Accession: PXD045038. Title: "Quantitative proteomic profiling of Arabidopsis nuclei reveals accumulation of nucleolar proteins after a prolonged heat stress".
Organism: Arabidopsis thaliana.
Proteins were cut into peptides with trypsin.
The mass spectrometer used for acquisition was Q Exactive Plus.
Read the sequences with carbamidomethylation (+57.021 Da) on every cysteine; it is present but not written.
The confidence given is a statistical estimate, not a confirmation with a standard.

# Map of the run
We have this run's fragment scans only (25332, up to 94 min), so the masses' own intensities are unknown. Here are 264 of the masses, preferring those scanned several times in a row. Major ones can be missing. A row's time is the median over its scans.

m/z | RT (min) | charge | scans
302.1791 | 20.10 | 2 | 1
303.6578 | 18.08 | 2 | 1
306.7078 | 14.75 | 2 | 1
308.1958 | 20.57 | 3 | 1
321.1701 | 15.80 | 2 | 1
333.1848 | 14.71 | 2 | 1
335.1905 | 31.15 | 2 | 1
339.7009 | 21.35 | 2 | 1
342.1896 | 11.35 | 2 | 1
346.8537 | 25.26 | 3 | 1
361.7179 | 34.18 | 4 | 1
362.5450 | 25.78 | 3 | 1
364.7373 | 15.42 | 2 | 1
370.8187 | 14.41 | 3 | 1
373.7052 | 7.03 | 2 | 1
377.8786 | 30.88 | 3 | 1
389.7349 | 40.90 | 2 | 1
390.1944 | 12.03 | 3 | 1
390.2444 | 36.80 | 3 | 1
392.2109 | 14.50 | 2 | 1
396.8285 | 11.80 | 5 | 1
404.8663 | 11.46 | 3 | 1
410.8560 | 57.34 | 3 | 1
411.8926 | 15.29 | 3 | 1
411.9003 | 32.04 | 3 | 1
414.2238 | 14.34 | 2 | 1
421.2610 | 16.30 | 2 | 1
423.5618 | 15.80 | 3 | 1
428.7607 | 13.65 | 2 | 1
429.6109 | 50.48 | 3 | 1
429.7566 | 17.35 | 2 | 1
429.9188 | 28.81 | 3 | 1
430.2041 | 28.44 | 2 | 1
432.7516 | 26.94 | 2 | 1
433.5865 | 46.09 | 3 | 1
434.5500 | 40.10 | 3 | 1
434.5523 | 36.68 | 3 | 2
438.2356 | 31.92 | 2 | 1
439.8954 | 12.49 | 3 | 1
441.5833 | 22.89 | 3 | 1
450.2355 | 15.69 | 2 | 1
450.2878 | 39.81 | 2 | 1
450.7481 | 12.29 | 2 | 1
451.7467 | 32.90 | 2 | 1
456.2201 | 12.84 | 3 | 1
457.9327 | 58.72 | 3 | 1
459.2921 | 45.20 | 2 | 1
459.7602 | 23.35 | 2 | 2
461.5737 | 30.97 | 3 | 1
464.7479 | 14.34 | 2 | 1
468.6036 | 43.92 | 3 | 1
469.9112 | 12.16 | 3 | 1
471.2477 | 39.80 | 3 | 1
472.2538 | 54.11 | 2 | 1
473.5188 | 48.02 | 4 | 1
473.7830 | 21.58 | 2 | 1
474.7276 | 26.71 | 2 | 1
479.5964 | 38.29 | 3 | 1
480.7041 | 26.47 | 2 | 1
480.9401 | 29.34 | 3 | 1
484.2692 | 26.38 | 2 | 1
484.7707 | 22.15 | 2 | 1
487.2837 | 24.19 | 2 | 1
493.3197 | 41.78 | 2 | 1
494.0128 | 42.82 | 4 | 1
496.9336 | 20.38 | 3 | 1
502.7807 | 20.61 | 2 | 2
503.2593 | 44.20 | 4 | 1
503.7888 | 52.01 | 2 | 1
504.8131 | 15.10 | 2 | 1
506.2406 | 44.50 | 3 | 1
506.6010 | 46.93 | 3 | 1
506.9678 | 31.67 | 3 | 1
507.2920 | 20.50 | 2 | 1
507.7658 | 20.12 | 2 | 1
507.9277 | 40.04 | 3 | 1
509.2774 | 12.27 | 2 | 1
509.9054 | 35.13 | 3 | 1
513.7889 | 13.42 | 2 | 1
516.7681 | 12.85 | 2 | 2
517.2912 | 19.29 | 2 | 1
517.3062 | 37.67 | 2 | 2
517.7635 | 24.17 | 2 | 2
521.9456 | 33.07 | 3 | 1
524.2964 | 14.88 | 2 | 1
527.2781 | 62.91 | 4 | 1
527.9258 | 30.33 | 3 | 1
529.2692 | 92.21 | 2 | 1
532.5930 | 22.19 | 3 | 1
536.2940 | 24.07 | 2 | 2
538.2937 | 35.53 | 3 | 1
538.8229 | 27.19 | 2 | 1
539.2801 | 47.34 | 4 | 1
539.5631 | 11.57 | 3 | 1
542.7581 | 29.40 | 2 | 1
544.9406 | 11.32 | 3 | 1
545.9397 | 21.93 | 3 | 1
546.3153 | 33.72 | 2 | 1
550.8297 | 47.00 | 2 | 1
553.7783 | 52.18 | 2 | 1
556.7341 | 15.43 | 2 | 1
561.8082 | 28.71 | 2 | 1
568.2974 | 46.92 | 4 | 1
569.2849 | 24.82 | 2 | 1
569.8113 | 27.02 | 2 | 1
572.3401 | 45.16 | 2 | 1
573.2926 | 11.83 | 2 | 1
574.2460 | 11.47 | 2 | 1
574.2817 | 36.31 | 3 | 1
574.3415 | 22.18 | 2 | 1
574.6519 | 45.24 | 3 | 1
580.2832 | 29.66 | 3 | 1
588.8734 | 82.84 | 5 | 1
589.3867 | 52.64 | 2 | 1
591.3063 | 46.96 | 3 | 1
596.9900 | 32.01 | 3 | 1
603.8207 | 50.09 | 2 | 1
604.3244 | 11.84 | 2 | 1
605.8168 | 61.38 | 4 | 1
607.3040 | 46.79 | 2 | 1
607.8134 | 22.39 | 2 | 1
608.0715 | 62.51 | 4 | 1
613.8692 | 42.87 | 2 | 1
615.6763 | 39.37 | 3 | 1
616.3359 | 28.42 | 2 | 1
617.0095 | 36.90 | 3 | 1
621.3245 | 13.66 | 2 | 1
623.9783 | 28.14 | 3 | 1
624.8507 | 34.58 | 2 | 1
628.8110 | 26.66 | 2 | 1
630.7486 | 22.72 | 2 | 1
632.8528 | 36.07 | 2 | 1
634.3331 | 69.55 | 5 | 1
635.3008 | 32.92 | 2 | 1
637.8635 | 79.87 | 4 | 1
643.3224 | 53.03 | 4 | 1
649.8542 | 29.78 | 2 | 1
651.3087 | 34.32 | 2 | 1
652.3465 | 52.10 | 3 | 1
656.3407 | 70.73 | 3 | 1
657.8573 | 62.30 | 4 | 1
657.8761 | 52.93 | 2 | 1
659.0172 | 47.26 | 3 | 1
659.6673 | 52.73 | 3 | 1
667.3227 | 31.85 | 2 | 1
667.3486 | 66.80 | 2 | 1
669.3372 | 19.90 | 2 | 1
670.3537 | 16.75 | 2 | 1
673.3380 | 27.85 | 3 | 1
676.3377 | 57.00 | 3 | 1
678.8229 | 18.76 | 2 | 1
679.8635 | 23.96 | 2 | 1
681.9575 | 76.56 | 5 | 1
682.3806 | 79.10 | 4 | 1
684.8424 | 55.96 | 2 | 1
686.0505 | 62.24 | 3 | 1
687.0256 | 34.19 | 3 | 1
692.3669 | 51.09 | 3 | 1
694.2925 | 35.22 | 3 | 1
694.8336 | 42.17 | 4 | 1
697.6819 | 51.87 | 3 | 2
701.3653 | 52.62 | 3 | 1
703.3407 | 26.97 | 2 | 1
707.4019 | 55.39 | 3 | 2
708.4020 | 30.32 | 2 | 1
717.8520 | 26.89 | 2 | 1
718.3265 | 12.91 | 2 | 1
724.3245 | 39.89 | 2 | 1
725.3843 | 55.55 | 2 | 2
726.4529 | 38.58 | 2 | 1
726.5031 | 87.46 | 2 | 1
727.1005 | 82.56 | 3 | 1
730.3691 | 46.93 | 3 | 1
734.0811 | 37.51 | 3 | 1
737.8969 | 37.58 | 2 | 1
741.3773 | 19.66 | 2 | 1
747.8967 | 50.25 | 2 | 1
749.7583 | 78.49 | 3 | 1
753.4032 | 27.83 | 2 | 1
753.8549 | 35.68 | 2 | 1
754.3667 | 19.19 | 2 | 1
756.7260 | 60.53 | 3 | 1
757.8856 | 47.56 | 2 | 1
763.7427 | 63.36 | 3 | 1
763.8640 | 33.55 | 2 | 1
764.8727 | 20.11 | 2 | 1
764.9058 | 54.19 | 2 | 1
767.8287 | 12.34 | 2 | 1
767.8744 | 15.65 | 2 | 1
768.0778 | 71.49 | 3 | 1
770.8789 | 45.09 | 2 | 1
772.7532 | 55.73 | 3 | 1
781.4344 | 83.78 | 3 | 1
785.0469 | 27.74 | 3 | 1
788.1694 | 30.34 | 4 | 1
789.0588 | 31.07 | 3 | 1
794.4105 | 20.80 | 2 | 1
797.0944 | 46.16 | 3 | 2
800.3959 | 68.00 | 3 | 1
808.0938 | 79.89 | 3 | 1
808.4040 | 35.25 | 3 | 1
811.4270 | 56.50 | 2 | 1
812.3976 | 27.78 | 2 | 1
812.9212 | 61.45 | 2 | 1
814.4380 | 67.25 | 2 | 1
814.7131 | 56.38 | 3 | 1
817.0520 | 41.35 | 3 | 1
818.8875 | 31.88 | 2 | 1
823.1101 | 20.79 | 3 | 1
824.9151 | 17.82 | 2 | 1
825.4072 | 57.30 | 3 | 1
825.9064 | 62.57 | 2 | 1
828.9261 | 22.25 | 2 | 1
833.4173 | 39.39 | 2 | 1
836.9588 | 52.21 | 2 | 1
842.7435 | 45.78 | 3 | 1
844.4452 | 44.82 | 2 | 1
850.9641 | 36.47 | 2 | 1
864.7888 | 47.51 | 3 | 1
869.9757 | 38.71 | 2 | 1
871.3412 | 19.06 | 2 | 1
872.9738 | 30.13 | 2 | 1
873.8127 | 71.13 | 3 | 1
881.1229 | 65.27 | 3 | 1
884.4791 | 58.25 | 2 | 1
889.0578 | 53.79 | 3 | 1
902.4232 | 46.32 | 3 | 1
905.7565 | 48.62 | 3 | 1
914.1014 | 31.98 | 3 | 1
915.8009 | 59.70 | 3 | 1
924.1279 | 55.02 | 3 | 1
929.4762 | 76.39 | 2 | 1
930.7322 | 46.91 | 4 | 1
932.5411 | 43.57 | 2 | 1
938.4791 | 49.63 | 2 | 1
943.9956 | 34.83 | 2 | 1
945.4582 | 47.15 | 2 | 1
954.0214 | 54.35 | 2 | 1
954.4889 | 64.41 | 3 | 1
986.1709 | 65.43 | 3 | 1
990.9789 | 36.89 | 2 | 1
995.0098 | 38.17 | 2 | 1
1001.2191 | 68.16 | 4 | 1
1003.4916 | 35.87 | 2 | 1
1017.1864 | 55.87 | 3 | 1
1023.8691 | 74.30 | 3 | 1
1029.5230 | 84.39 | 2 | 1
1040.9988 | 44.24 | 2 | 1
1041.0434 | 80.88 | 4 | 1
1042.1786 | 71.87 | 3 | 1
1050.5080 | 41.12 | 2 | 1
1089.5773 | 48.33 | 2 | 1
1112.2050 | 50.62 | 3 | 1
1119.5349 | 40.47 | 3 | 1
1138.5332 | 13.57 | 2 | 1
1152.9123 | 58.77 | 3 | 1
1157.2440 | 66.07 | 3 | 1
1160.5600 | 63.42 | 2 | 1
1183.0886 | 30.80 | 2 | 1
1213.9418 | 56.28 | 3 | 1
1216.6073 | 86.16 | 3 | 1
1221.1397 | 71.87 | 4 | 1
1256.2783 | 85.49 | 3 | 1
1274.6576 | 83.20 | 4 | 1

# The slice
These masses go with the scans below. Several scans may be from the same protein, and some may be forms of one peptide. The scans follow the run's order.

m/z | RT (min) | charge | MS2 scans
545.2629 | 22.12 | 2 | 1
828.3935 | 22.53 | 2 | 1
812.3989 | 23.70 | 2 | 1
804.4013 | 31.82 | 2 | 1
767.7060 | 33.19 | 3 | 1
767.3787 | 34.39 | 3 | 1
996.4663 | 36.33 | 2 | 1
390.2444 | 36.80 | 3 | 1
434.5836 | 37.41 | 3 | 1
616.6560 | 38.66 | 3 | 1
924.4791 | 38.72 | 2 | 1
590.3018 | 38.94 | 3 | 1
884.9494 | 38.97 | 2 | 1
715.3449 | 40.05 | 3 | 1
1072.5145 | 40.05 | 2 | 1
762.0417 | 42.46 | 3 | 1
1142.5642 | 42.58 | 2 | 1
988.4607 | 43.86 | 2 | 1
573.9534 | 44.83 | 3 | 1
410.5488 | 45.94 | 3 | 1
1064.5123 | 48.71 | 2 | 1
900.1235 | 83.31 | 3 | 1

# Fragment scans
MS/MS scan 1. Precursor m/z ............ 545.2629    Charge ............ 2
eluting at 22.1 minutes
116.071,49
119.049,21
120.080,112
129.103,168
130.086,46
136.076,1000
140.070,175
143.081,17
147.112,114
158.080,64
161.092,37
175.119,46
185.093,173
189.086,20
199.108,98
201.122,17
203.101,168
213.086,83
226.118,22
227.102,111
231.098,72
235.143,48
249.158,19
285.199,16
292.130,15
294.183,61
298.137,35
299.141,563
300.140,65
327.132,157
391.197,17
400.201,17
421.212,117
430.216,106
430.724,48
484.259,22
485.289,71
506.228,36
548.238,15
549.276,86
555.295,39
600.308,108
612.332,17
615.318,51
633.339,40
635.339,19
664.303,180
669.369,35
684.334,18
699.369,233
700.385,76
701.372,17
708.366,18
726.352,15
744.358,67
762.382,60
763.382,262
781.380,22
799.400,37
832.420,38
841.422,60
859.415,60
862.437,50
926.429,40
Explained peaks: 175.119 is y1; 549.276 is y4; 664.303 is y5; 763.382 is y6; 926.429 is y7; 327.132 is b2; 600.308 is y5-CH4SO; 699.369 is y6-CH4SO; 862.437 is y7-CH4SO; 299.141 is a2; 136.076 is imm(Y)
Putative peptide: YYVDLM[Oxidation]NR (prob. 90%)

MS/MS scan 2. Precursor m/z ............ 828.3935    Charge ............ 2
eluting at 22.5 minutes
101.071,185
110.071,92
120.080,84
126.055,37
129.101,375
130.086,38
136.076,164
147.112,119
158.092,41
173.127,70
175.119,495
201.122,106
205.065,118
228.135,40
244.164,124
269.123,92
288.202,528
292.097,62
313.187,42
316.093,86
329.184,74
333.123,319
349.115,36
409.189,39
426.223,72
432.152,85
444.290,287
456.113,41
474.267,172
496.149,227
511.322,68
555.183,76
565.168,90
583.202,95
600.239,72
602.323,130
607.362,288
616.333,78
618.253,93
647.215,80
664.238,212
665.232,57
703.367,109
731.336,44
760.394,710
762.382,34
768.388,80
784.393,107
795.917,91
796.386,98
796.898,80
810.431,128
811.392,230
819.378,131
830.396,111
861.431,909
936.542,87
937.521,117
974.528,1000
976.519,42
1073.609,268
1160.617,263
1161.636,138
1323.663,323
Explained peaks: 175.119 is y1; 288.202 is y2; 474.267 is y4; 602.323 is y5; 703.367 is y6; 760.394 is y7; 861.431 is y8; 974.528 is y9; 1073.609 is y10; 1160.617 is y11; 1323.663 is y12; 205.065 is b2; 333.123 is b3; 496.149 is b4; 158.092 is y1-NH3; 269.123 is b3-CH4SO; 316.093 is b3-NH3; 432.152 is b4-CH4SO; 565.168 is b5-H2O; 618.253 is b6-CH4SO; 664.238 is b6-H2O; 665.232 is b6-NH3; 731.336 is b7-CH4SO; 796.386 is precursor-CH4SO++; 819.378 is precursor-H2O++; 292.097 is internal QM[Dioxidation]; 349.115 is internal GQM[Dioxidation]; 101.071 is imm(Q)
Putative peptide: M[Oxidation]GQM[Dioxidation]SVLTGTQGEIR (prob. 90%)

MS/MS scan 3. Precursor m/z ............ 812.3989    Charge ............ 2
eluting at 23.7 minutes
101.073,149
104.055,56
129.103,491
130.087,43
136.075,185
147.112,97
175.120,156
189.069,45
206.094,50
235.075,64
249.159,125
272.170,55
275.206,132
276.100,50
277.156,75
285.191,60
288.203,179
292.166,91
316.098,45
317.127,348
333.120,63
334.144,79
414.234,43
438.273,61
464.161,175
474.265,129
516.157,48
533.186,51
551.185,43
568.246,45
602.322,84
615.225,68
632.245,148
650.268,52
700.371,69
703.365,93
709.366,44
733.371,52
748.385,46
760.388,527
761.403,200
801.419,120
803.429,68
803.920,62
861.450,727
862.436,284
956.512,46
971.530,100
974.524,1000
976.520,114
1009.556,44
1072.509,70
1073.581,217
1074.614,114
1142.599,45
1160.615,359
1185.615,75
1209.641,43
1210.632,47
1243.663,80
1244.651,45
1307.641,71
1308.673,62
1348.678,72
Against scan 2, the neutral mass is about 31.99 Da lighter. Shared peaks include scan 2's y2, y4, y5, y6, y7, y8, y9 and y11. Shifted by that mass: scan 2's b4 to 464.161.
Explained peaks: 175.120 is y1; 288.203 is y2; 474.265 is y4; 602.322 is y5; 703.365 is y6; 760.388 is y7; 861.450 is y8; 974.524 is y9; 1073.581 is y10; 1160.615 is y11; 1307.641 is y12; 189.069 is b2; 317.127 is b3; 464.161 is b4; 551.185 is b5; 650.268 is b6; 956.512 is y9-H2O; 1142.599 is y11-H2O; 1243.663 is y12-CH4SO; 709.366 is y13-H2O++; 533.186 is b5-H2O; 632.245 is b6-H2O; 235.075 is internal M[Oxidation]S; 276.100 is internal QM[Oxidation]; 333.120 is internal GQM[Oxidation]; 334.144 is internal M[Oxidation]SV; 104.055 is imm(M)
Putative peptide: MGQM[Oxidation]SVLTGTQGEIR (prob. 98%)
Probably mixed in: KGVEAESIEELYKK (2+), giving 147.112 is y1; 275.206 is y2; 285.191 is b3; 414.234 is b4; 1009.556 is y8; 1072.509 is b10

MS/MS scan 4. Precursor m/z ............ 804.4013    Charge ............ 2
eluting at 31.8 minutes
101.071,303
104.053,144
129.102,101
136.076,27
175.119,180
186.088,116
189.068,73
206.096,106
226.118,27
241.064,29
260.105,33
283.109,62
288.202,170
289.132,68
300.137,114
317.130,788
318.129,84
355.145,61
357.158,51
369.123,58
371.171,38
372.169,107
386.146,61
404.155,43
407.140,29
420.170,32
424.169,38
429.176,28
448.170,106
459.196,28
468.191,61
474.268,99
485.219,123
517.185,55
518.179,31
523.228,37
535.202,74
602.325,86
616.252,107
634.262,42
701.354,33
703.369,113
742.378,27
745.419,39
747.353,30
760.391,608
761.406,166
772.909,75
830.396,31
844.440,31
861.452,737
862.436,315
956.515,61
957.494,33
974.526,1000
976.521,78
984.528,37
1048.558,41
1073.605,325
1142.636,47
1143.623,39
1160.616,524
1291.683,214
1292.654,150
Compared with scan 3, this peptide measures about 16.00 Da lighter. The peaks in common include that scan's y4, y5, y6, y7, y8, y9, y10 and y11. Moved by the same mass: scan 3's b4 to 448.170, b5 to 535.202, b6 to 634.262.
Explained peaks: 175.119 is y1; 288.202 is y2; 474.268 is y4; 602.325 is y5; 703.369 is y6; 760.391 is y7; 861.452 is y8; 974.526 is y9; 1073.605 is y10; 1160.616 is y11; 1291.683 is y12; 189.068 is b2; 317.130 is b3; 448.170 is b4; 535.202 is b5; 634.262 is b6; 747.353 is b7; 742.378 is y7-H2O; 956.515 is y9-H2O; 957.494 is y9-NH3; 1142.636 is y11-H2O; 1143.623 is y11-NH3; 701.354 is y13-H2O++; 517.185 is b5-H2O; 518.179 is b5-NH3; 616.252 is b6-H2O; 830.396 is b8-H2O; 289.132 is a3; 186.088 is internal GQ; 260.105 is internal QM; 101.071 is imm(Q); 104.053 is imm(M)
Putative peptide: MGQMSVLTGTQGEIR (prob. 99%)

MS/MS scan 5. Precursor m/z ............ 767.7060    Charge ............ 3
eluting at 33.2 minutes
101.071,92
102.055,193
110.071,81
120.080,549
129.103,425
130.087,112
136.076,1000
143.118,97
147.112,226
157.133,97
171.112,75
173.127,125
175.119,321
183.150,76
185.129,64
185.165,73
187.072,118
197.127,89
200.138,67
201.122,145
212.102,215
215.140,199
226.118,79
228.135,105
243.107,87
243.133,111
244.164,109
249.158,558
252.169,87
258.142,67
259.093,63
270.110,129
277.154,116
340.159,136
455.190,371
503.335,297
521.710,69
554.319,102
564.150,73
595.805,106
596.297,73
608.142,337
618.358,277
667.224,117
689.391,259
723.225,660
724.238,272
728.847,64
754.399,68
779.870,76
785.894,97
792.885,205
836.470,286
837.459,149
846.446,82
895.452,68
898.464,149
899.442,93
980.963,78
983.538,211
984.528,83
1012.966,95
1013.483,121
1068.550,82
Explained peaks: 175.119 is y1; 503.335 is y4; 252.169 is y4++; 618.358 is y5; 689.391 is y6; 836.470 is y7; 983.538 is y8; 785.894 is y13++; 1012.966 is y17++; 277.154 is b2; 200.138 is y3-NH3++; 728.847 is y12-NH3++; 249.158 is a2; 455.190 is internal PNQD; 101.071 is imm(Q); 120.080 is imm(F); 136.076 is imm(Y)
Putative peptide: LYPNQDPTM[Oxidation]NQFFAN[Deamidated]SLKR (prob. 85%)

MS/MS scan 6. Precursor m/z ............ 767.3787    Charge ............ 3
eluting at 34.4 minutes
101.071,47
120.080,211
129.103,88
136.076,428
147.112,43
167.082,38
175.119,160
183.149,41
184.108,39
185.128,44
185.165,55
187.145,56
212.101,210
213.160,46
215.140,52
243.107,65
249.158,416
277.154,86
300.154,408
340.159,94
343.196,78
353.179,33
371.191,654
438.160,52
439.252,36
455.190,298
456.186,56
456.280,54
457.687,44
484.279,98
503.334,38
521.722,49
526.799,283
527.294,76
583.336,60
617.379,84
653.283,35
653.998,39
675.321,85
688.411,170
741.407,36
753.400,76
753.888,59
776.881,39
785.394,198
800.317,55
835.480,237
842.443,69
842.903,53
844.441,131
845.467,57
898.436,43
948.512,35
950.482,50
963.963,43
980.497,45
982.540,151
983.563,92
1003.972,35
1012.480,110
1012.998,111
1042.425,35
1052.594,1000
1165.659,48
Against scan 5, this peptide measures about 0.98 Da lighter. The peaks in common include that scan's b2, y1 and y4. Moved by the same mass, divided by the ion's charge: that scan's y5 to 617.379, y6 to 688.411, y7 to 835.480, y8 to 982.540, y13++ to 785.394.
Explained peaks: 175.119 is y1; 503.334 is y4; 617.379 is y5; 688.411 is y6; 835.480 is y7; 982.540 is y8; 785.394 is y13++; 842.903 is y14++; 963.963 is y16++; 1012.480 is y17++; 277.154 is b2; 753.400 is y13-CH4SO++; 776.881 is y13-NH3++; 898.436 is y15-NH3++; 1003.972 is y17-NH3++; 249.158 is a2; 340.159 is internal PNQ; 455.190 is internal PNQD; 101.071 is imm(Q); 120.080 is imm(F); 136.076 is imm(Y)
Putative peptide: LYPNQDPTM[Oxidation]NQFFANSLKR (prob. 99%)

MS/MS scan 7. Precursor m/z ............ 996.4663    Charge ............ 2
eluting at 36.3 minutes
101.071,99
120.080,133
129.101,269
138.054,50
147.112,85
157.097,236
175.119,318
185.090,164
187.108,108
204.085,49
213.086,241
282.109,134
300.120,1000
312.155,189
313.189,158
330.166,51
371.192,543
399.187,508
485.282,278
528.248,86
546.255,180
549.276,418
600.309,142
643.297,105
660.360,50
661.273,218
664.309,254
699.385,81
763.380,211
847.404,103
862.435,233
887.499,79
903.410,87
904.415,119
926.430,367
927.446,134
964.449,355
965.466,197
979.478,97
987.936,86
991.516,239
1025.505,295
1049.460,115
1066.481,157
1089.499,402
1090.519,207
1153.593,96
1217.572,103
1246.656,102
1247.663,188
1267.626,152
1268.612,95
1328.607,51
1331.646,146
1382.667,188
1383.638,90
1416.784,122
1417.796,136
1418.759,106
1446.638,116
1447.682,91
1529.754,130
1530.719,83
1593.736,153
Relative to scan 1, the neutral mass is about 902.41 Da heavier. Shared peaks include that scan's y1, y4, y5, y6 and y7.
Explained peaks: 175.119 is y1; 549.276 is y4; 664.309 is y5; 763.380 is y6; 926.430 is y7; 1089.499 is y8; 1331.646 is y10; 1593.736 is y12; 904.415 is y14++; 185.090 is b2; 300.120 is b3; 399.187 is b4; 546.255 is b5; 661.273 is b6; 903.410 is b8; 1066.481 is b9; 1328.607 is b11; 485.282 is y4-CH4SO; 862.435 is y7-CH4SO; 1025.505 is y8-CH4SO; 1153.593 is y9-CH4SO; 600.309 is y9-H2O++; 1382.667 is y11-CH4SO; 282.109 is b3-H2O; 528.248 is b5-H2O; 1049.460 is b9-NH3; 157.097 is a2; 371.192 is a4; 987.936 is precursor-NH3++; 213.086 is internal PD; 312.155 is internal PDV; 120.080 is imm(F)
Putative peptide: SPDVFDNKYYVDLM[Oxidation]NR (prob. 99%)

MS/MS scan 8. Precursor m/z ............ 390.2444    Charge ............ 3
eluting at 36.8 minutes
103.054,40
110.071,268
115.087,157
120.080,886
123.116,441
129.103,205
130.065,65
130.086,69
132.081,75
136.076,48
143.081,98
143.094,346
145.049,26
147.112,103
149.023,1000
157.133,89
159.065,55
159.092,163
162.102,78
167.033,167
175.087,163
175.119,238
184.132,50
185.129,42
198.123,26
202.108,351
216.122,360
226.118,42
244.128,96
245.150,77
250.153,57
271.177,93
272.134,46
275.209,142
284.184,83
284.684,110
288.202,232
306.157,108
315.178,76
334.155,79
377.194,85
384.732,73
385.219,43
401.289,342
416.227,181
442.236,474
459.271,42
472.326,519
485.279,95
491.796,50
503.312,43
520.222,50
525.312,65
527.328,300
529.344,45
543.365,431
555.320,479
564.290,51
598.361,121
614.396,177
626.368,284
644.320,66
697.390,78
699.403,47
Explained peaks: 175.119 is y1; 288.202 is y2; 401.289 is y3; 472.326 is y4; 543.365 is y5; 614.396 is y6; 272.134 is b2; 385.219 is b3; 442.236 is b4; 555.320 is b5; 626.368 is b6; 697.390 is b7; 271.177 is y2-NH3; 527.328 is a5; 598.361 is a6
Putative peptide: RDIGLAAAILR (prob. 99%)

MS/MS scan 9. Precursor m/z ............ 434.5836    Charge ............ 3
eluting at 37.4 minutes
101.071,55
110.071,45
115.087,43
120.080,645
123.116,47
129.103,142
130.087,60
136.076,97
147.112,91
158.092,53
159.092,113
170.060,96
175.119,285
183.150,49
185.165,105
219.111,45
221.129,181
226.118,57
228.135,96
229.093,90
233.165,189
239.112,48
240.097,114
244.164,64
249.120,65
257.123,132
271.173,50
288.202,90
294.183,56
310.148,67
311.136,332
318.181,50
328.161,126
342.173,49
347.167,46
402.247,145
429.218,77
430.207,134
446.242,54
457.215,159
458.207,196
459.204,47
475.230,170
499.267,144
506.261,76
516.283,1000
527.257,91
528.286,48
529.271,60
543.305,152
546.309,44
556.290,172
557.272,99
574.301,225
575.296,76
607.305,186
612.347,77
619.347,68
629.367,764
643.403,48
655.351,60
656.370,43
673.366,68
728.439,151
Explained peaks: 175.119 is y1; 288.202 is y2; 402.247 is y3; 516.283 is y4; 629.367 is y5; 728.439 is y6; 257.123 is b2; 328.161 is b3; 475.230 is b4; 574.301 is b5; 673.366 is b6; 158.092 is y1-NH3; 271.173 is y2-NH3; 499.267 is y4-NH3; 612.347 is y5-NH3; 239.112 is b2-H2O; 240.097 is b2-NH3; 310.148 is b3-H2O; 311.136 is b3-NH3; 457.215 is b4-H2O; 458.207 is b4-NH3; 556.290 is b5-H2O; 557.272 is b5-NH3; 655.351 is b6-H2O; 101.071 is a1; 219.111 is internal AF; 228.135 is internal IN; 229.093 is internal NN; 318.181 is internal AFV; 446.242 is internal QAFV; 120.080 is imm(F)
Putative peptide: QQAFVVINNLR (prob. 99%)

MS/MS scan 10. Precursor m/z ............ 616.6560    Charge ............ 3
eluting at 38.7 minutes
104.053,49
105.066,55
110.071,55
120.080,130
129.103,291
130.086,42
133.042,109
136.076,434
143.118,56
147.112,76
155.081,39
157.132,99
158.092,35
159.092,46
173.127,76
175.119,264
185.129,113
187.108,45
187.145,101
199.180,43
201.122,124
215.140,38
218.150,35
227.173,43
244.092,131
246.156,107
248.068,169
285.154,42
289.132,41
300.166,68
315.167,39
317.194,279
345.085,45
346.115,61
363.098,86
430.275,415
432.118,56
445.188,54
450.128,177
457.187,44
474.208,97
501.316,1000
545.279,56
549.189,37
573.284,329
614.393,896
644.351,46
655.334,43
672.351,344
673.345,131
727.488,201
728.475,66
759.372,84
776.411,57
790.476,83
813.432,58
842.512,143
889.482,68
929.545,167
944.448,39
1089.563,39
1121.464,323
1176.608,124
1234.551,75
Explained peaks: 175.119 is y1; 246.156 is y2; 317.194 is y3; 430.275 is y4; 501.316 is y5; 614.393 is y6; 727.488 is y7; 842.512 is y8; 929.545 is y9; 1089.563 is y10; 545.279 is y10++; 1176.608 is y11; 289.132 is b2; 474.208 is b4; 573.284 is b5; 672.351 is b6; 759.372 is b7; 1121.464 is b10; 1234.551 is b11; 158.092 is y1-NH3; 300.166 is y3-NH3; 457.187 is b4-NH3; 655.334 is b6-NH3; 644.351 is a6; 157.132 is internal LA-CO; 185.129 is internal LA; 187.108 is internal VS; 199.180 is internal IL-CO; 227.173 is internal IL; 248.068 is internal SC; 285.154 is internal GQV; 345.085 is internal CSD-H2O; 346.115 is internal CGQ; 363.098 is internal CSD; 445.188 is internal CGQV; 450.128 is internal SCSD; 133.042 is imm(C(cam))
Putative peptide: KCGQVVSCSDILALAAR (prob. 99%)

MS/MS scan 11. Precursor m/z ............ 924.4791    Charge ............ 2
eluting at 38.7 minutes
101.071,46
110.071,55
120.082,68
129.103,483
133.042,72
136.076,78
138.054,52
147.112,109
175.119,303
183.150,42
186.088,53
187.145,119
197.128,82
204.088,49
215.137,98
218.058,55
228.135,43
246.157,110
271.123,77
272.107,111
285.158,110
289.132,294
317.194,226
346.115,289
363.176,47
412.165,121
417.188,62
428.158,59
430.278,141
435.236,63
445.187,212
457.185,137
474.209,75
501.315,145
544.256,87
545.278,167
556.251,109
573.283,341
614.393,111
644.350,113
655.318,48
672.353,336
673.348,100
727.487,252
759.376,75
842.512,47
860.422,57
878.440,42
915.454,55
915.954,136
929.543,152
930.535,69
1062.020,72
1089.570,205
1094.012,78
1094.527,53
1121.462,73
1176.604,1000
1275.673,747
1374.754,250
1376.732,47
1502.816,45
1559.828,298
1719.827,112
Same neutral mass as scan 10, in a different charge state and at about the same time. Recurring here: that scan's y4, y5, y6, y7, y8, y9, y10 and y11.
Explained peaks: 175.119 is y1; 246.157 is y2; 317.194 is y3; 430.278 is y4; 501.315 is y5; 614.393 is y6; 727.487 is y7; 842.512 is y8; 929.543 is y9; 1089.570 is y10; 1176.604 is y11; 1275.673 is y12; 1374.754 is y13; 1502.816 is y14; 1559.828 is y15; 1719.827 is y16; 860.422 is y16++; 289.132 is b2; 474.209 is b4; 573.283 is b5; 672.353 is b6; 759.376 is b7; 1121.462 is b10; 271.123 is b2-H2O; 272.107 is b2-NH3; 457.185 is b4-NH3; 556.251 is b5-NH3; 655.318 is b6-NH3; 915.454 is precursor-H2O++; 915.954 is precursor-NH3++; 186.088 is internal GQ; 218.058 is internal CG; 228.135 is internal QV; 285.158 is internal GQV; 445.187 is internal CGQV; 101.071 is imm(Q); 133.042 is imm(C(cam))
Putative peptide: KCGQVVSCSDILALAAR (prob. 99%)

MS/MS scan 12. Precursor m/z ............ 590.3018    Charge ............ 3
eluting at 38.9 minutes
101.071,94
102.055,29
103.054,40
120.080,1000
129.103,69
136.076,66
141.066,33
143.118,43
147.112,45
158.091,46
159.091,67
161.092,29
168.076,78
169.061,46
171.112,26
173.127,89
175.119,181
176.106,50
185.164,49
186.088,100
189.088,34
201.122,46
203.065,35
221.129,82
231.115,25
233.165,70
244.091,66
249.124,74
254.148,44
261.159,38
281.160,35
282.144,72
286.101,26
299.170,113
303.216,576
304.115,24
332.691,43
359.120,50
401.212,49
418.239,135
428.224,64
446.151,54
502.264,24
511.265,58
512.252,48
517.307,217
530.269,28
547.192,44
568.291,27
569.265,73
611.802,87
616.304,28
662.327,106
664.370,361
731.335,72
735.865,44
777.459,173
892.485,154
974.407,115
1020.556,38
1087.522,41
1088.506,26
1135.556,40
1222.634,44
Explained peaks: 175.119 is y1; 303.216 is y2; 418.239 is y3; 517.307 is y4; 664.370 is y5; 332.691 is y5++; 777.459 is y6; 892.485 is y7; 1020.556 is y8; 1135.556 is y9; 568.291 is y9++; 611.802 is y10++; 662.327 is y11++; 735.865 is y12++; 186.088 is b2; 299.170 is b3; 401.212 is y3-NH3; 502.264 is y8-NH3++; 168.076 is b2-H2O; 169.061 is b2-NH3; 281.160 is b3-H2O; 282.144 is b3-NH3; 428.224 is b4-H2O; 530.269 is b5-NH3; 616.304 is b6-H2O; 731.335 is b7-H2O; 974.407 is b9-H2O; 1087.522 is b10-H2O; 1088.506 is b10-NH3; 101.071 is a1; 158.091 is a2; 143.118 is internal GL-CO; 161.092 is internal TS-CO; 171.112 is internal GL; 189.088 is internal TS; 203.065 is internal SD; 221.129 is internal FT-CO; 233.165 is internal LF-CO; 244.091 is internal DQ; 249.124 is internal FT; 261.159 is internal LF; 286.101 is internal TSD-H2O; 304.115 is internal TSD; 359.120 is internal DQD; 446.151 is internal SDQD; 120.080 is imm(F)
Putative peptide: QGLFTSDQDLFVDKR (prob. 99%)

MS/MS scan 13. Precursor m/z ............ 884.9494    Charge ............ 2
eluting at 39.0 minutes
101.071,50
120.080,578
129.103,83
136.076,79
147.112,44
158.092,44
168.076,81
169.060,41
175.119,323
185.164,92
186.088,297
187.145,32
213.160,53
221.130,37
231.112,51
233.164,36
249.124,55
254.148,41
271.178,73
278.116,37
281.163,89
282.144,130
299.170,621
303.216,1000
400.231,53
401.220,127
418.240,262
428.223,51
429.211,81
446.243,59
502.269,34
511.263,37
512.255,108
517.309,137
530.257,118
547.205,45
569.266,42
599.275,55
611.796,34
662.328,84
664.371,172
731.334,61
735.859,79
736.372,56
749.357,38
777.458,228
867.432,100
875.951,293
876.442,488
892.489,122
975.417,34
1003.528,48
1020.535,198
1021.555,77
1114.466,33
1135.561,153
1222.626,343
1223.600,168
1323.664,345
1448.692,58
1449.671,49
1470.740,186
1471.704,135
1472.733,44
Same neutral mass as scan 12, at another charge and at about the same time. Shared peaks include scan 12's y5, y6, y7, y8, y9, y10++, y11++ and y12++.
Explained peaks: 175.119 is y1; 303.216 is y2; 418.240 is y3; 517.309 is y4; 664.371 is y5; 777.458 is y6; 892.489 is y7; 1020.535 is y8; 1135.561 is y9; 1222.626 is y10; 611.796 is y10++; 1323.664 is y11; 662.328 is y11++; 1470.740 is y12; 735.859 is y12++; 186.088 is b2; 299.170 is b3; 446.243 is b4; 749.357 is b7; 400.231 is y3-H2O; 401.220 is y3-NH3; 1003.528 is y8-NH3; 502.269 is y8-NH3++; 168.076 is b2-H2O; 169.060 is b2-NH3; 281.163 is b3-H2O; 282.144 is b3-NH3; 428.223 is b4-H2O; 429.211 is b4-NH3; 530.257 is b5-NH3; 731.334 is b7-H2O; 975.417 is b9-NH3; 1448.692 is b13-H2O; 1449.671 is b13-NH3; 101.071 is a1; 158.092 is a2; 271.178 is a3; 875.951 is precursor-H2O++; 876.442 is precursor-NH3++; 221.130 is internal FT-CO; 231.112 is internal FT-H2O; 249.124 is internal FT; 120.080 is imm(F)
Putative peptide: QGLFTSDQDLFVDKR (prob. 99%)

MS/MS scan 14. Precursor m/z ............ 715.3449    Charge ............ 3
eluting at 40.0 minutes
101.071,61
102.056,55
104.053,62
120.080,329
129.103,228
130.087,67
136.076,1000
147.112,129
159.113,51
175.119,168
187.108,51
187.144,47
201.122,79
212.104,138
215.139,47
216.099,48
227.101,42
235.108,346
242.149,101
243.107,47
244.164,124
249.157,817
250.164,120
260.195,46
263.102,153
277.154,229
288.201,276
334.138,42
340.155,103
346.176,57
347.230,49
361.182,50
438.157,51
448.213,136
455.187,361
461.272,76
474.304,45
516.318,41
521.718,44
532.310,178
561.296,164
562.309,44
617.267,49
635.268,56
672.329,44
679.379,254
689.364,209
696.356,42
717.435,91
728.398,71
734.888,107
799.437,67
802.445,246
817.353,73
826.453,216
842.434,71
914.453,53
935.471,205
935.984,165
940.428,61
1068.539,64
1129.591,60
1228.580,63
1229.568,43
Compared with scan 6, this peptide measures about 156.10 Da lighter. Shared peaks include that scan's b2. Shifted by that mass: scan 6's y4 to 347.230 (y3 here), y5 to 461.272 (y4 here), y6 to 532.310 (y5 here), y7 to 679.379 (y6 here), y8 to 826.453 (y7 here).
Explained peaks: 147.112 is y1; 260.195 is y2; 347.230 is y3; 461.272 is y4; 532.310 is y5; 679.379 is y6; 826.453 is y7; 1068.539 is y9; 277.154 is b2; 129.103 is y1-H2O; 130.087 is y1-NH3; 249.157 is a2; 201.122 is internal SL; 212.104 is internal PN; 243.107 is internal NQ; 455.187 is internal PNQD; 101.071 is imm(Q); 104.053 is imm(M); 120.080 is imm(F); 136.076 is imm(Y)
Putative peptide: LYPNQDPTM[Oxidation]NQFFANSLK (prob. 99%)

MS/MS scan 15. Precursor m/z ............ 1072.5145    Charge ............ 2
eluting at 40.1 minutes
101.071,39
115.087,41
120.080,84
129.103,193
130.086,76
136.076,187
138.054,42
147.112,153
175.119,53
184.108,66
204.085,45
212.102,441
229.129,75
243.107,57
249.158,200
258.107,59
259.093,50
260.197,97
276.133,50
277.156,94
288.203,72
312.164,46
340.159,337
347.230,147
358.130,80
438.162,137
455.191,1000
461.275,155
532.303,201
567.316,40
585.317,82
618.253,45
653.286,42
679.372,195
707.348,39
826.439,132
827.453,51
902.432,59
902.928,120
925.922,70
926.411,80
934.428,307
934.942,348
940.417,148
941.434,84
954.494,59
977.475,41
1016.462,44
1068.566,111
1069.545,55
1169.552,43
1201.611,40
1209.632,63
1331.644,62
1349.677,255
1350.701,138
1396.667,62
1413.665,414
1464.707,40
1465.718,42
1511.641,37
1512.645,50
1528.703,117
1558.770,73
The same neutral mass as scan 14, at another charge and at about the same time. The peaks in common include that scan's b2, y1, y2, y3, y4, y5, y6 and y7.
Explained peaks: 147.112 is y1; 260.197 is y2; 347.230 is y3; 461.275 is y4; 532.303 is y5; 679.372 is y6; 826.439 is y7; 954.494 is y8; 1068.566 is y9; 1413.665 is y12; 707.348 is y12++; 1528.703 is y13; 934.428 is y16++; 277.156 is b2; 129.103 is y1-H2O; 130.086 is y1-NH3; 1349.677 is y12-CH4SO; 1396.667 is y12-NH3; 1464.707 is y13-CH4SO; 902.432 is y16-CH4SO++; 925.922 is y16-NH3++; 249.158 is a2; 340.159 is internal PNQ; 653.286 is internal PNQDPT; 101.071 is imm(Q); 120.080 is imm(F); 136.076 is imm(Y); 902.928 is y16-CH4SO++ iso1; 1465.718 is y13-CH4SO iso1
Putative peptide: LYPNQDPTM[Oxidation]NQFFANSLK (prob. 99%)

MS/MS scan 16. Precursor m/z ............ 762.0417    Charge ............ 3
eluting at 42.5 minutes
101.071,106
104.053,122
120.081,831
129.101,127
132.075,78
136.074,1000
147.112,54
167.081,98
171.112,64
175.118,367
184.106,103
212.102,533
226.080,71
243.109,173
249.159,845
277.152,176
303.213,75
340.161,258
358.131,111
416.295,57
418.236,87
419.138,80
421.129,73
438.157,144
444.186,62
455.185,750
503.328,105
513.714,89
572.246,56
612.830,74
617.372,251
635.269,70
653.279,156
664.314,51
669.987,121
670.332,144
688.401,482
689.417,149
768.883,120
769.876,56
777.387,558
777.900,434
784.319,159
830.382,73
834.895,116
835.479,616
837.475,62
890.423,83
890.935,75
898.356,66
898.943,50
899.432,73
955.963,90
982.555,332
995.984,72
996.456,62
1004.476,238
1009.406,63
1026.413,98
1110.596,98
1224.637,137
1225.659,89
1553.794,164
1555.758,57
Relative to scan 6, the neutral mass is about 16.01 Da lighter. Recurring here: that scan's b2, y1, y4, y5, y6, y7 and y8. Shifted by that mass, divided by the ion's charge: scan 6's y13++ to 777.387, y14++ to 834.895, y16++ to 955.963, y17++ to 1004.476.
Explained peaks: 175.118 is y1; 303.213 is y2; 416.295 is y3; 503.328 is y4; 617.372 is y5; 688.401 is y6; 835.479 is y7; 418.236 is y7++; 982.555 is y8; 1110.596 is y9; 1224.637 is y10; 612.830 is y10++; 1553.794 is y13; 777.387 is y13++; 834.895 is y14++; 898.943 is y15++; 955.963 is y16++; 1004.476 is y17++; 669.987 is y17+++; 277.152 is b2; 768.883 is y13-NH3++; 890.423 is y15-NH3++; 995.984 is y17-NH3++; 249.159 is a2; 184.106 is internal PN-CO; 212.102 is internal PN; 243.109 is internal NQ; 340.161 is internal PNQ; 358.131 is internal NQD; 444.186 is internal PTMN; 455.185 is internal PNQD; 572.246 is internal PTMNQ; 101.071 is imm(Q); 104.053 is imm(M); 120.081 is imm(F); 136.074 is imm(Y)
Putative peptide: LYPNQDPTMNQFFANSLKR (prob. 99%)

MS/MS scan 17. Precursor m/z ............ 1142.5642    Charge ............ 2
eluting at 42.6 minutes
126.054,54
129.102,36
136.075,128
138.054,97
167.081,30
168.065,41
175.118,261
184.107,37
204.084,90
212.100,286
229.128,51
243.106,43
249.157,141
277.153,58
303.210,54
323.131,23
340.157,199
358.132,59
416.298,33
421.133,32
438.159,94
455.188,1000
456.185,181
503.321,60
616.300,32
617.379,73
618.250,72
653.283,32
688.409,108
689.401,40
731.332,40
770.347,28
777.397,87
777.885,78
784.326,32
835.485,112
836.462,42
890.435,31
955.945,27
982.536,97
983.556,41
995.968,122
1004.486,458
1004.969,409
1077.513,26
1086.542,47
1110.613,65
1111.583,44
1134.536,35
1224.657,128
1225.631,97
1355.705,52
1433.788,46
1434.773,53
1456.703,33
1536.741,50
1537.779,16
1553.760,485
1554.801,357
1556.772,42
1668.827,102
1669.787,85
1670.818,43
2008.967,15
The same neutral mass as scan 16, in a different charge state and at about the same time. Recurring here: scan 16's y7, y8, y9, y10, y13, y13++, y16++ and y17++.
Explained peaks: 175.118 is y1; 303.210 is y2; 416.298 is y3; 503.321 is y4; 617.379 is y5; 688.409 is y6; 835.485 is y7; 982.536 is y8; 1110.613 is y9; 1224.657 is y10; 1355.705 is y11; 1553.760 is y13; 777.397 is y13++; 1668.827 is y14; 955.945 is y16++; 1004.486 is y17++; 277.153 is b2; 616.300 is b5; 731.332 is b6; 1536.741 is y13-NH3; 890.435 is y15-NH3++; 995.968 is y17-NH3++; 1077.513 is y18-NH3++; 249.157 is a2; 184.107 is internal PN-CO; 212.100 is internal PN; 243.106 is internal NQ; 358.132 is internal NQD; 455.188 is internal PNQD; 653.283 is internal PNQDPT; 136.075 is imm(Y)
Putative peptide: LYPNQDPTMNQFFANSLKR (prob. 99%)

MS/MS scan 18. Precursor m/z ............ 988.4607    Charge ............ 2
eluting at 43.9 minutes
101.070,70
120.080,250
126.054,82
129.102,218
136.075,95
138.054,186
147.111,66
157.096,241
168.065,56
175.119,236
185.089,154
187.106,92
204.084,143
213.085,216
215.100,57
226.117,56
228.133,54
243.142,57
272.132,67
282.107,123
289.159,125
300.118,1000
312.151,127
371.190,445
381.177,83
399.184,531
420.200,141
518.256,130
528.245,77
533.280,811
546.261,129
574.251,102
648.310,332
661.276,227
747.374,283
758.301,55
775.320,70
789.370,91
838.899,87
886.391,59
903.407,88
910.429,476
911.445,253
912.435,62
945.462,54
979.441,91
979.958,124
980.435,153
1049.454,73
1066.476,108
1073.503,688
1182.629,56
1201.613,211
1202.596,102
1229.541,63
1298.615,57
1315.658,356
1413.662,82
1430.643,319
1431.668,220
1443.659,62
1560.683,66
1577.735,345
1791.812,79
Compared with scan 7, the neutral mass is about 16.01 Da lighter. Recurring here: scan 7's b2, b3, b4, b5, b6, b8, b9 and y1. Shifted by that mass: scan 7's y5 to 648.310, y6 to 747.374, y7 to 910.429, y8 to 1073.503, y10 to 1315.658.
Explained peaks: 175.119 is y1; 289.159 is y2; 420.200 is y3; 533.280 is y4; 648.310 is y5; 747.374 is y6; 910.429 is y7; 1073.503 is y8; 1201.613 is y9; 1315.658 is y10; 1430.643 is y11; 1577.735 is y12; 789.370 is y12++; 838.899 is y13++; 1791.812 is y14; 185.089 is b2; 300.118 is b3; 399.184 is b4; 546.261 is b5; 661.276 is b6; 775.320 is b7; 903.407 is b8; 1066.476 is b9; 1229.541 is b10; 1443.659 is b12; 272.132 is y2-NH3; 1298.615 is y10-NH3; 1413.662 is y11-NH3; 1560.683 is y12-NH3; 282.107 is b3-H2O; 381.177 is b4-H2O; 528.245 is b5-H2O; 758.301 is b7-NH3; 886.391 is b8-NH3; 1049.454 is b9-NH3; 157.096 is a2; 371.190 is a4; 518.256 is a5; 979.441 is precursor-H2O++; 979.958 is precursor-NH3++; 187.106 is internal DV-CO; 213.085 is internal PD; 215.100 is internal DV; 243.142 is internal NK; 312.151 is internal PDV; 574.251 is internal PDVFD; 120.080 is imm(F); 136.075 is imm(Y)
Putative peptide: SPDVFDNKYYVDLMNR (prob. 99%)

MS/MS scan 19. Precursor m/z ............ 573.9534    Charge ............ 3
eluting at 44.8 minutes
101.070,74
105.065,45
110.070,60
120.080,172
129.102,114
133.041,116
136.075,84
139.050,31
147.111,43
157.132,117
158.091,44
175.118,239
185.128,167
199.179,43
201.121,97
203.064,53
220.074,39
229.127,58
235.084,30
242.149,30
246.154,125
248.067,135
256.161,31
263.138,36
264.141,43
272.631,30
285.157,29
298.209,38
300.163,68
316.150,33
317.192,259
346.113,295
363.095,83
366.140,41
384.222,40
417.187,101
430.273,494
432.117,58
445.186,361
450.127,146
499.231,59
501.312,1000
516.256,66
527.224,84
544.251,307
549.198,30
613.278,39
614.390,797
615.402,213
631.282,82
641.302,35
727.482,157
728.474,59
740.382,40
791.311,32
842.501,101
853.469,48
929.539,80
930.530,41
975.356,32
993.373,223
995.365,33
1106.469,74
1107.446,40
Relative to scan 11, this peptide measures about 128.11 Da lighter. Shared peaks include scan 11's y2, y3, y4, y5, y6, y7, y8 and y9. Moved by the same mass: that scan's b4 to 346.113 (b3 here), b5 to 445.186 (b4 here), b6 to 544.251 (b5 here), b7 to 631.282 (b6 here), b10 to 993.373 (b9 here).
Explained peaks: 175.118 is y1; 246.154 is y2; 317.192 is y3; 430.273 is y4; 501.312 is y5; 614.390 is y6; 727.482 is y7; 842.501 is y8; 929.539 is y9; 346.113 is b3; 445.186 is b4; 544.251 is b5; 631.282 is b6; 791.311 is b7; 993.373 is b9; 1106.469 is b10; 158.091 is y1-NH3; 229.127 is y2-NH3; 300.163 is y3-NH3; 527.224 is b5-NH3; 613.278 is b6-H2O; 975.356 is b9-H2O; 133.041 is a1; 417.187 is a4; 516.256 is a5; 157.132 is internal LA-CO; 185.128 is internal LA; 203.064 is internal SD; 220.074 is internal SC-CO; 248.067 is internal SC; 285.157 is internal GQV; 298.209 is internal ILA; 316.150 is internal SDI; 363.095 is internal CSD; 384.222 is internal GQVV; 450.127 is internal SCSD; 101.070 is imm(Q)
Putative peptide: CGQVVSCSDILALAAR (prob. 99%)

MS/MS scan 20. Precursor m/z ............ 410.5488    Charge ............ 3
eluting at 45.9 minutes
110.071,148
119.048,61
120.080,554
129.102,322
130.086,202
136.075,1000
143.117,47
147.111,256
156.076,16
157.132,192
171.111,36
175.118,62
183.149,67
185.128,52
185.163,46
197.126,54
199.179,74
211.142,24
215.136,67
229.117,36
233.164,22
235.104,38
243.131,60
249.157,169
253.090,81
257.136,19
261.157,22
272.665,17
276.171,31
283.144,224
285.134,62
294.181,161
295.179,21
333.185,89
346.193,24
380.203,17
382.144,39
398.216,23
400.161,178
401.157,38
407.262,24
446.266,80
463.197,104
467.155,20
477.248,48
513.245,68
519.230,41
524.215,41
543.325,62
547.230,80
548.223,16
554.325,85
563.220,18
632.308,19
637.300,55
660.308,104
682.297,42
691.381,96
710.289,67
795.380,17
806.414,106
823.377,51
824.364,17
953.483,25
Explained peaks: 147.111 is y1; 294.181 is y2; 407.262 is y3; 554.325 is y4; 691.381 is y5; 346.193 is y5++; 806.414 is y6; 953.483 is y7; 477.248 is y7++; 823.377 is b6; 129.102 is y1-H2O; 130.086 is y1-NH3; 276.171 is y2-H2O; 249.157 is a2; 795.380 is a6; 233.164 is internal FI-CO; 253.090 is internal DH; 257.136 is internal HF-CO; 261.157 is internal FI; 285.134 is internal HF; 398.216 is internal HFI; 400.161 is internal FDH; 513.245 is internal DHFI; 563.220 is internal YFDH; 110.071 is imm(H); 120.080 is imm(F); 136.075 is imm(Y)
Putative peptide: IYFDHFIFK (prob. 99%)

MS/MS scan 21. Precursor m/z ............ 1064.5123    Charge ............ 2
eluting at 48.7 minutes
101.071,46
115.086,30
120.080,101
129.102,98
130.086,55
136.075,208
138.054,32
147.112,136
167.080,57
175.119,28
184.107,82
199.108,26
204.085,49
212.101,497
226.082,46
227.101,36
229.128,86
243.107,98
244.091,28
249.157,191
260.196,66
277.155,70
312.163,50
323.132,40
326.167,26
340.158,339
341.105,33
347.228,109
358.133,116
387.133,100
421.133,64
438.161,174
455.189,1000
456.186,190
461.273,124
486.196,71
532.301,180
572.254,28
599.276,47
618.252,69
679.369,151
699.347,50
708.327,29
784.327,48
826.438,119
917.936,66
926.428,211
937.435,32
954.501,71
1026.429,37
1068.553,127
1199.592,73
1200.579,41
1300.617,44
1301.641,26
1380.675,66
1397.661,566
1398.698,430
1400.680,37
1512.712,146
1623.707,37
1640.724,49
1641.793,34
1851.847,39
Relative to scan 14, the neutral mass is about 16.00 Da lighter. The peaks in common include scan 14's y1, y2, y3, y4, y5, y6, y7 and y9.
Explained peaks: 147.112 is y1; 260.196 is y2; 347.228 is y3; 461.273 is y4; 532.301 is y5; 679.369 is y6; 826.438 is y7; 954.501 is y8; 1068.553 is y9; 1199.592 is y10; 1300.617 is y11; 1397.661 is y12; 699.347 is y12++; 1512.712 is y13; 1851.847 is y16; 926.428 is y16++; 277.155 is b2; 129.102 is y1-H2O; 130.086 is y1-NH3; 1380.675 is y12-NH3; 917.936 is y16-NH3++; 599.276 is b5-NH3; 249.157 is a2; 184.107 is internal PN-CO; 199.108 is internal PT; 212.101 is internal PN; 243.107 is internal NQ; 244.091 is internal QD; 340.158 is internal PNQ; 358.133 is internal NQD; 455.189 is internal PNQD; 101.071 is imm(Q); 120.080 is imm(F); 136.075 is imm(Y)
Putative peptide: LYPNQDPTMNQFFANSLK (prob. 99%)

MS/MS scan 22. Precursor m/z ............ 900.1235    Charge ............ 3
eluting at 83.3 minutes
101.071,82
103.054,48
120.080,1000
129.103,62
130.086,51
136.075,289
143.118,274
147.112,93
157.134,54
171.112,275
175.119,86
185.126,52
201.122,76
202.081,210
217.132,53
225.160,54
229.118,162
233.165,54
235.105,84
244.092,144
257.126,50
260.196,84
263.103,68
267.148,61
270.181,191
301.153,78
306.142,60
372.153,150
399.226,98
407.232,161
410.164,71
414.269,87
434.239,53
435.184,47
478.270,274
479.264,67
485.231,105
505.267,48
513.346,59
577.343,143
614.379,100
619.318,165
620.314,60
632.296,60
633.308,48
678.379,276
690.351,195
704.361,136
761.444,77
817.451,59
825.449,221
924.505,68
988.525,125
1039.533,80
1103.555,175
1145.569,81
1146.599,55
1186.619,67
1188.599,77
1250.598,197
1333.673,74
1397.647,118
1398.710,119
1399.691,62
Explained peaks: 147.112 is y1; 260.196 is y2; 407.232 is y3; 478.270 is y4; 577.343 is y5; 678.379 is y6; 825.449 is y7; 988.525 is y8; 1103.555 is y9; 1250.598 is y10; 171.112 is b2; 270.181 is b3; 399.226 is b4; 704.361 is b7; 817.451 is b8; 1188.599 is b11; 129.103 is y1-H2O; 130.086 is y1-NH3; 414.269 is y4-CH4SO; 1186.619 is y10-CH4SO; 690.351 is y11-H2O++; 143.118 is a2; 201.122 is internal TV; 229.118 is internal VE; 244.092 is internal DQ; 257.126 is internal QQ; 263.103 is internal FD; 372.153 is internal DQQ; 435.184 is internal ESFA; 101.071 is imm(Q); 120.080 is imm(F); 136.075 is imm(Y)
Putative peptide: GIVESFAIDQQLFFDYFTVAM[Oxidation]IK (prob. 99%)

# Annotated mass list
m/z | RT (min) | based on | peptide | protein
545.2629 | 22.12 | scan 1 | YYVDLM[Oxidation]NR | PER12
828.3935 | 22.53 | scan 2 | M[Oxidation]GQM[Dioxidation]SVLTGTQGEIR | PER12
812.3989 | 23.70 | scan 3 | MGQM[Oxidation]SVLTGTQGEIR | PER12
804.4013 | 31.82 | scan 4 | MGQMSVLTGTQGEIR | PER12
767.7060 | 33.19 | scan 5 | LYPNQDPTM[Oxidation]NQFFAN[Deamidated]SLKR | PER12
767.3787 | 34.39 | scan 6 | LYPNQDPTM[Oxidation]NQFFANSLKR | PER12
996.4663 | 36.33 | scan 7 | SPDVFDNKYYVDLM[Oxidation]NR | PER12
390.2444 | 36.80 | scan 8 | RDIGLAAAILR | PER12
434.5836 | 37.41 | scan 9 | QQAFVVINNLR | PER12
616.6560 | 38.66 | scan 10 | KCGQVVSCSDILALAAR | PER12
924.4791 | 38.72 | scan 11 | KCGQVVSCSDILALAAR | PER12
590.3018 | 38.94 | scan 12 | QGLFTSDQDLFVDKR | PER12
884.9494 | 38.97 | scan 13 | QGLFTSDQDLFVDKR | PER12
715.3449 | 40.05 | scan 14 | LYPNQDPTM[Oxidation]NQFFANSLK | PER12
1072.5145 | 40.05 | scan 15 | LYPNQDPTM[Oxidation]NQFFANSLK | PER12
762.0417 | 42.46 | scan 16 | LYPNQDPTMNQFFANSLKR | PER12
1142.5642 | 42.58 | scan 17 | LYPNQDPTMNQFFANSLKR | PER12
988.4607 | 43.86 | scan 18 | SPDVFDNKYYVDLMNR | PER12
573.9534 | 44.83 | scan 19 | CGQVVSCSDILALAAR | PER12
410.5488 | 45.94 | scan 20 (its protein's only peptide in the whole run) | IYFDHFIFK | ALT3 (rests on one peptide)
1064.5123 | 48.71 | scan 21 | LYPNQDPTMNQFFANSLK | PER12
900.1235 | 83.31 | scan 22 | GIVESFAIDQQLFFDYFTVAM[Oxidation]IK | PER12

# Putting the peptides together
- Scans 1, 2, 3, 4, 5, 6, 7, 8, 9, 10, 11, 12, 13, 14, 15, 16, 17, 18, 19, 21 and 22: 11 peptides of Peroxidase 12 (PER12, Q96520). These scans cover residues 70-80, 117-127, 133-149, 227-245, 262-292 and 295-332 of its 358 residues.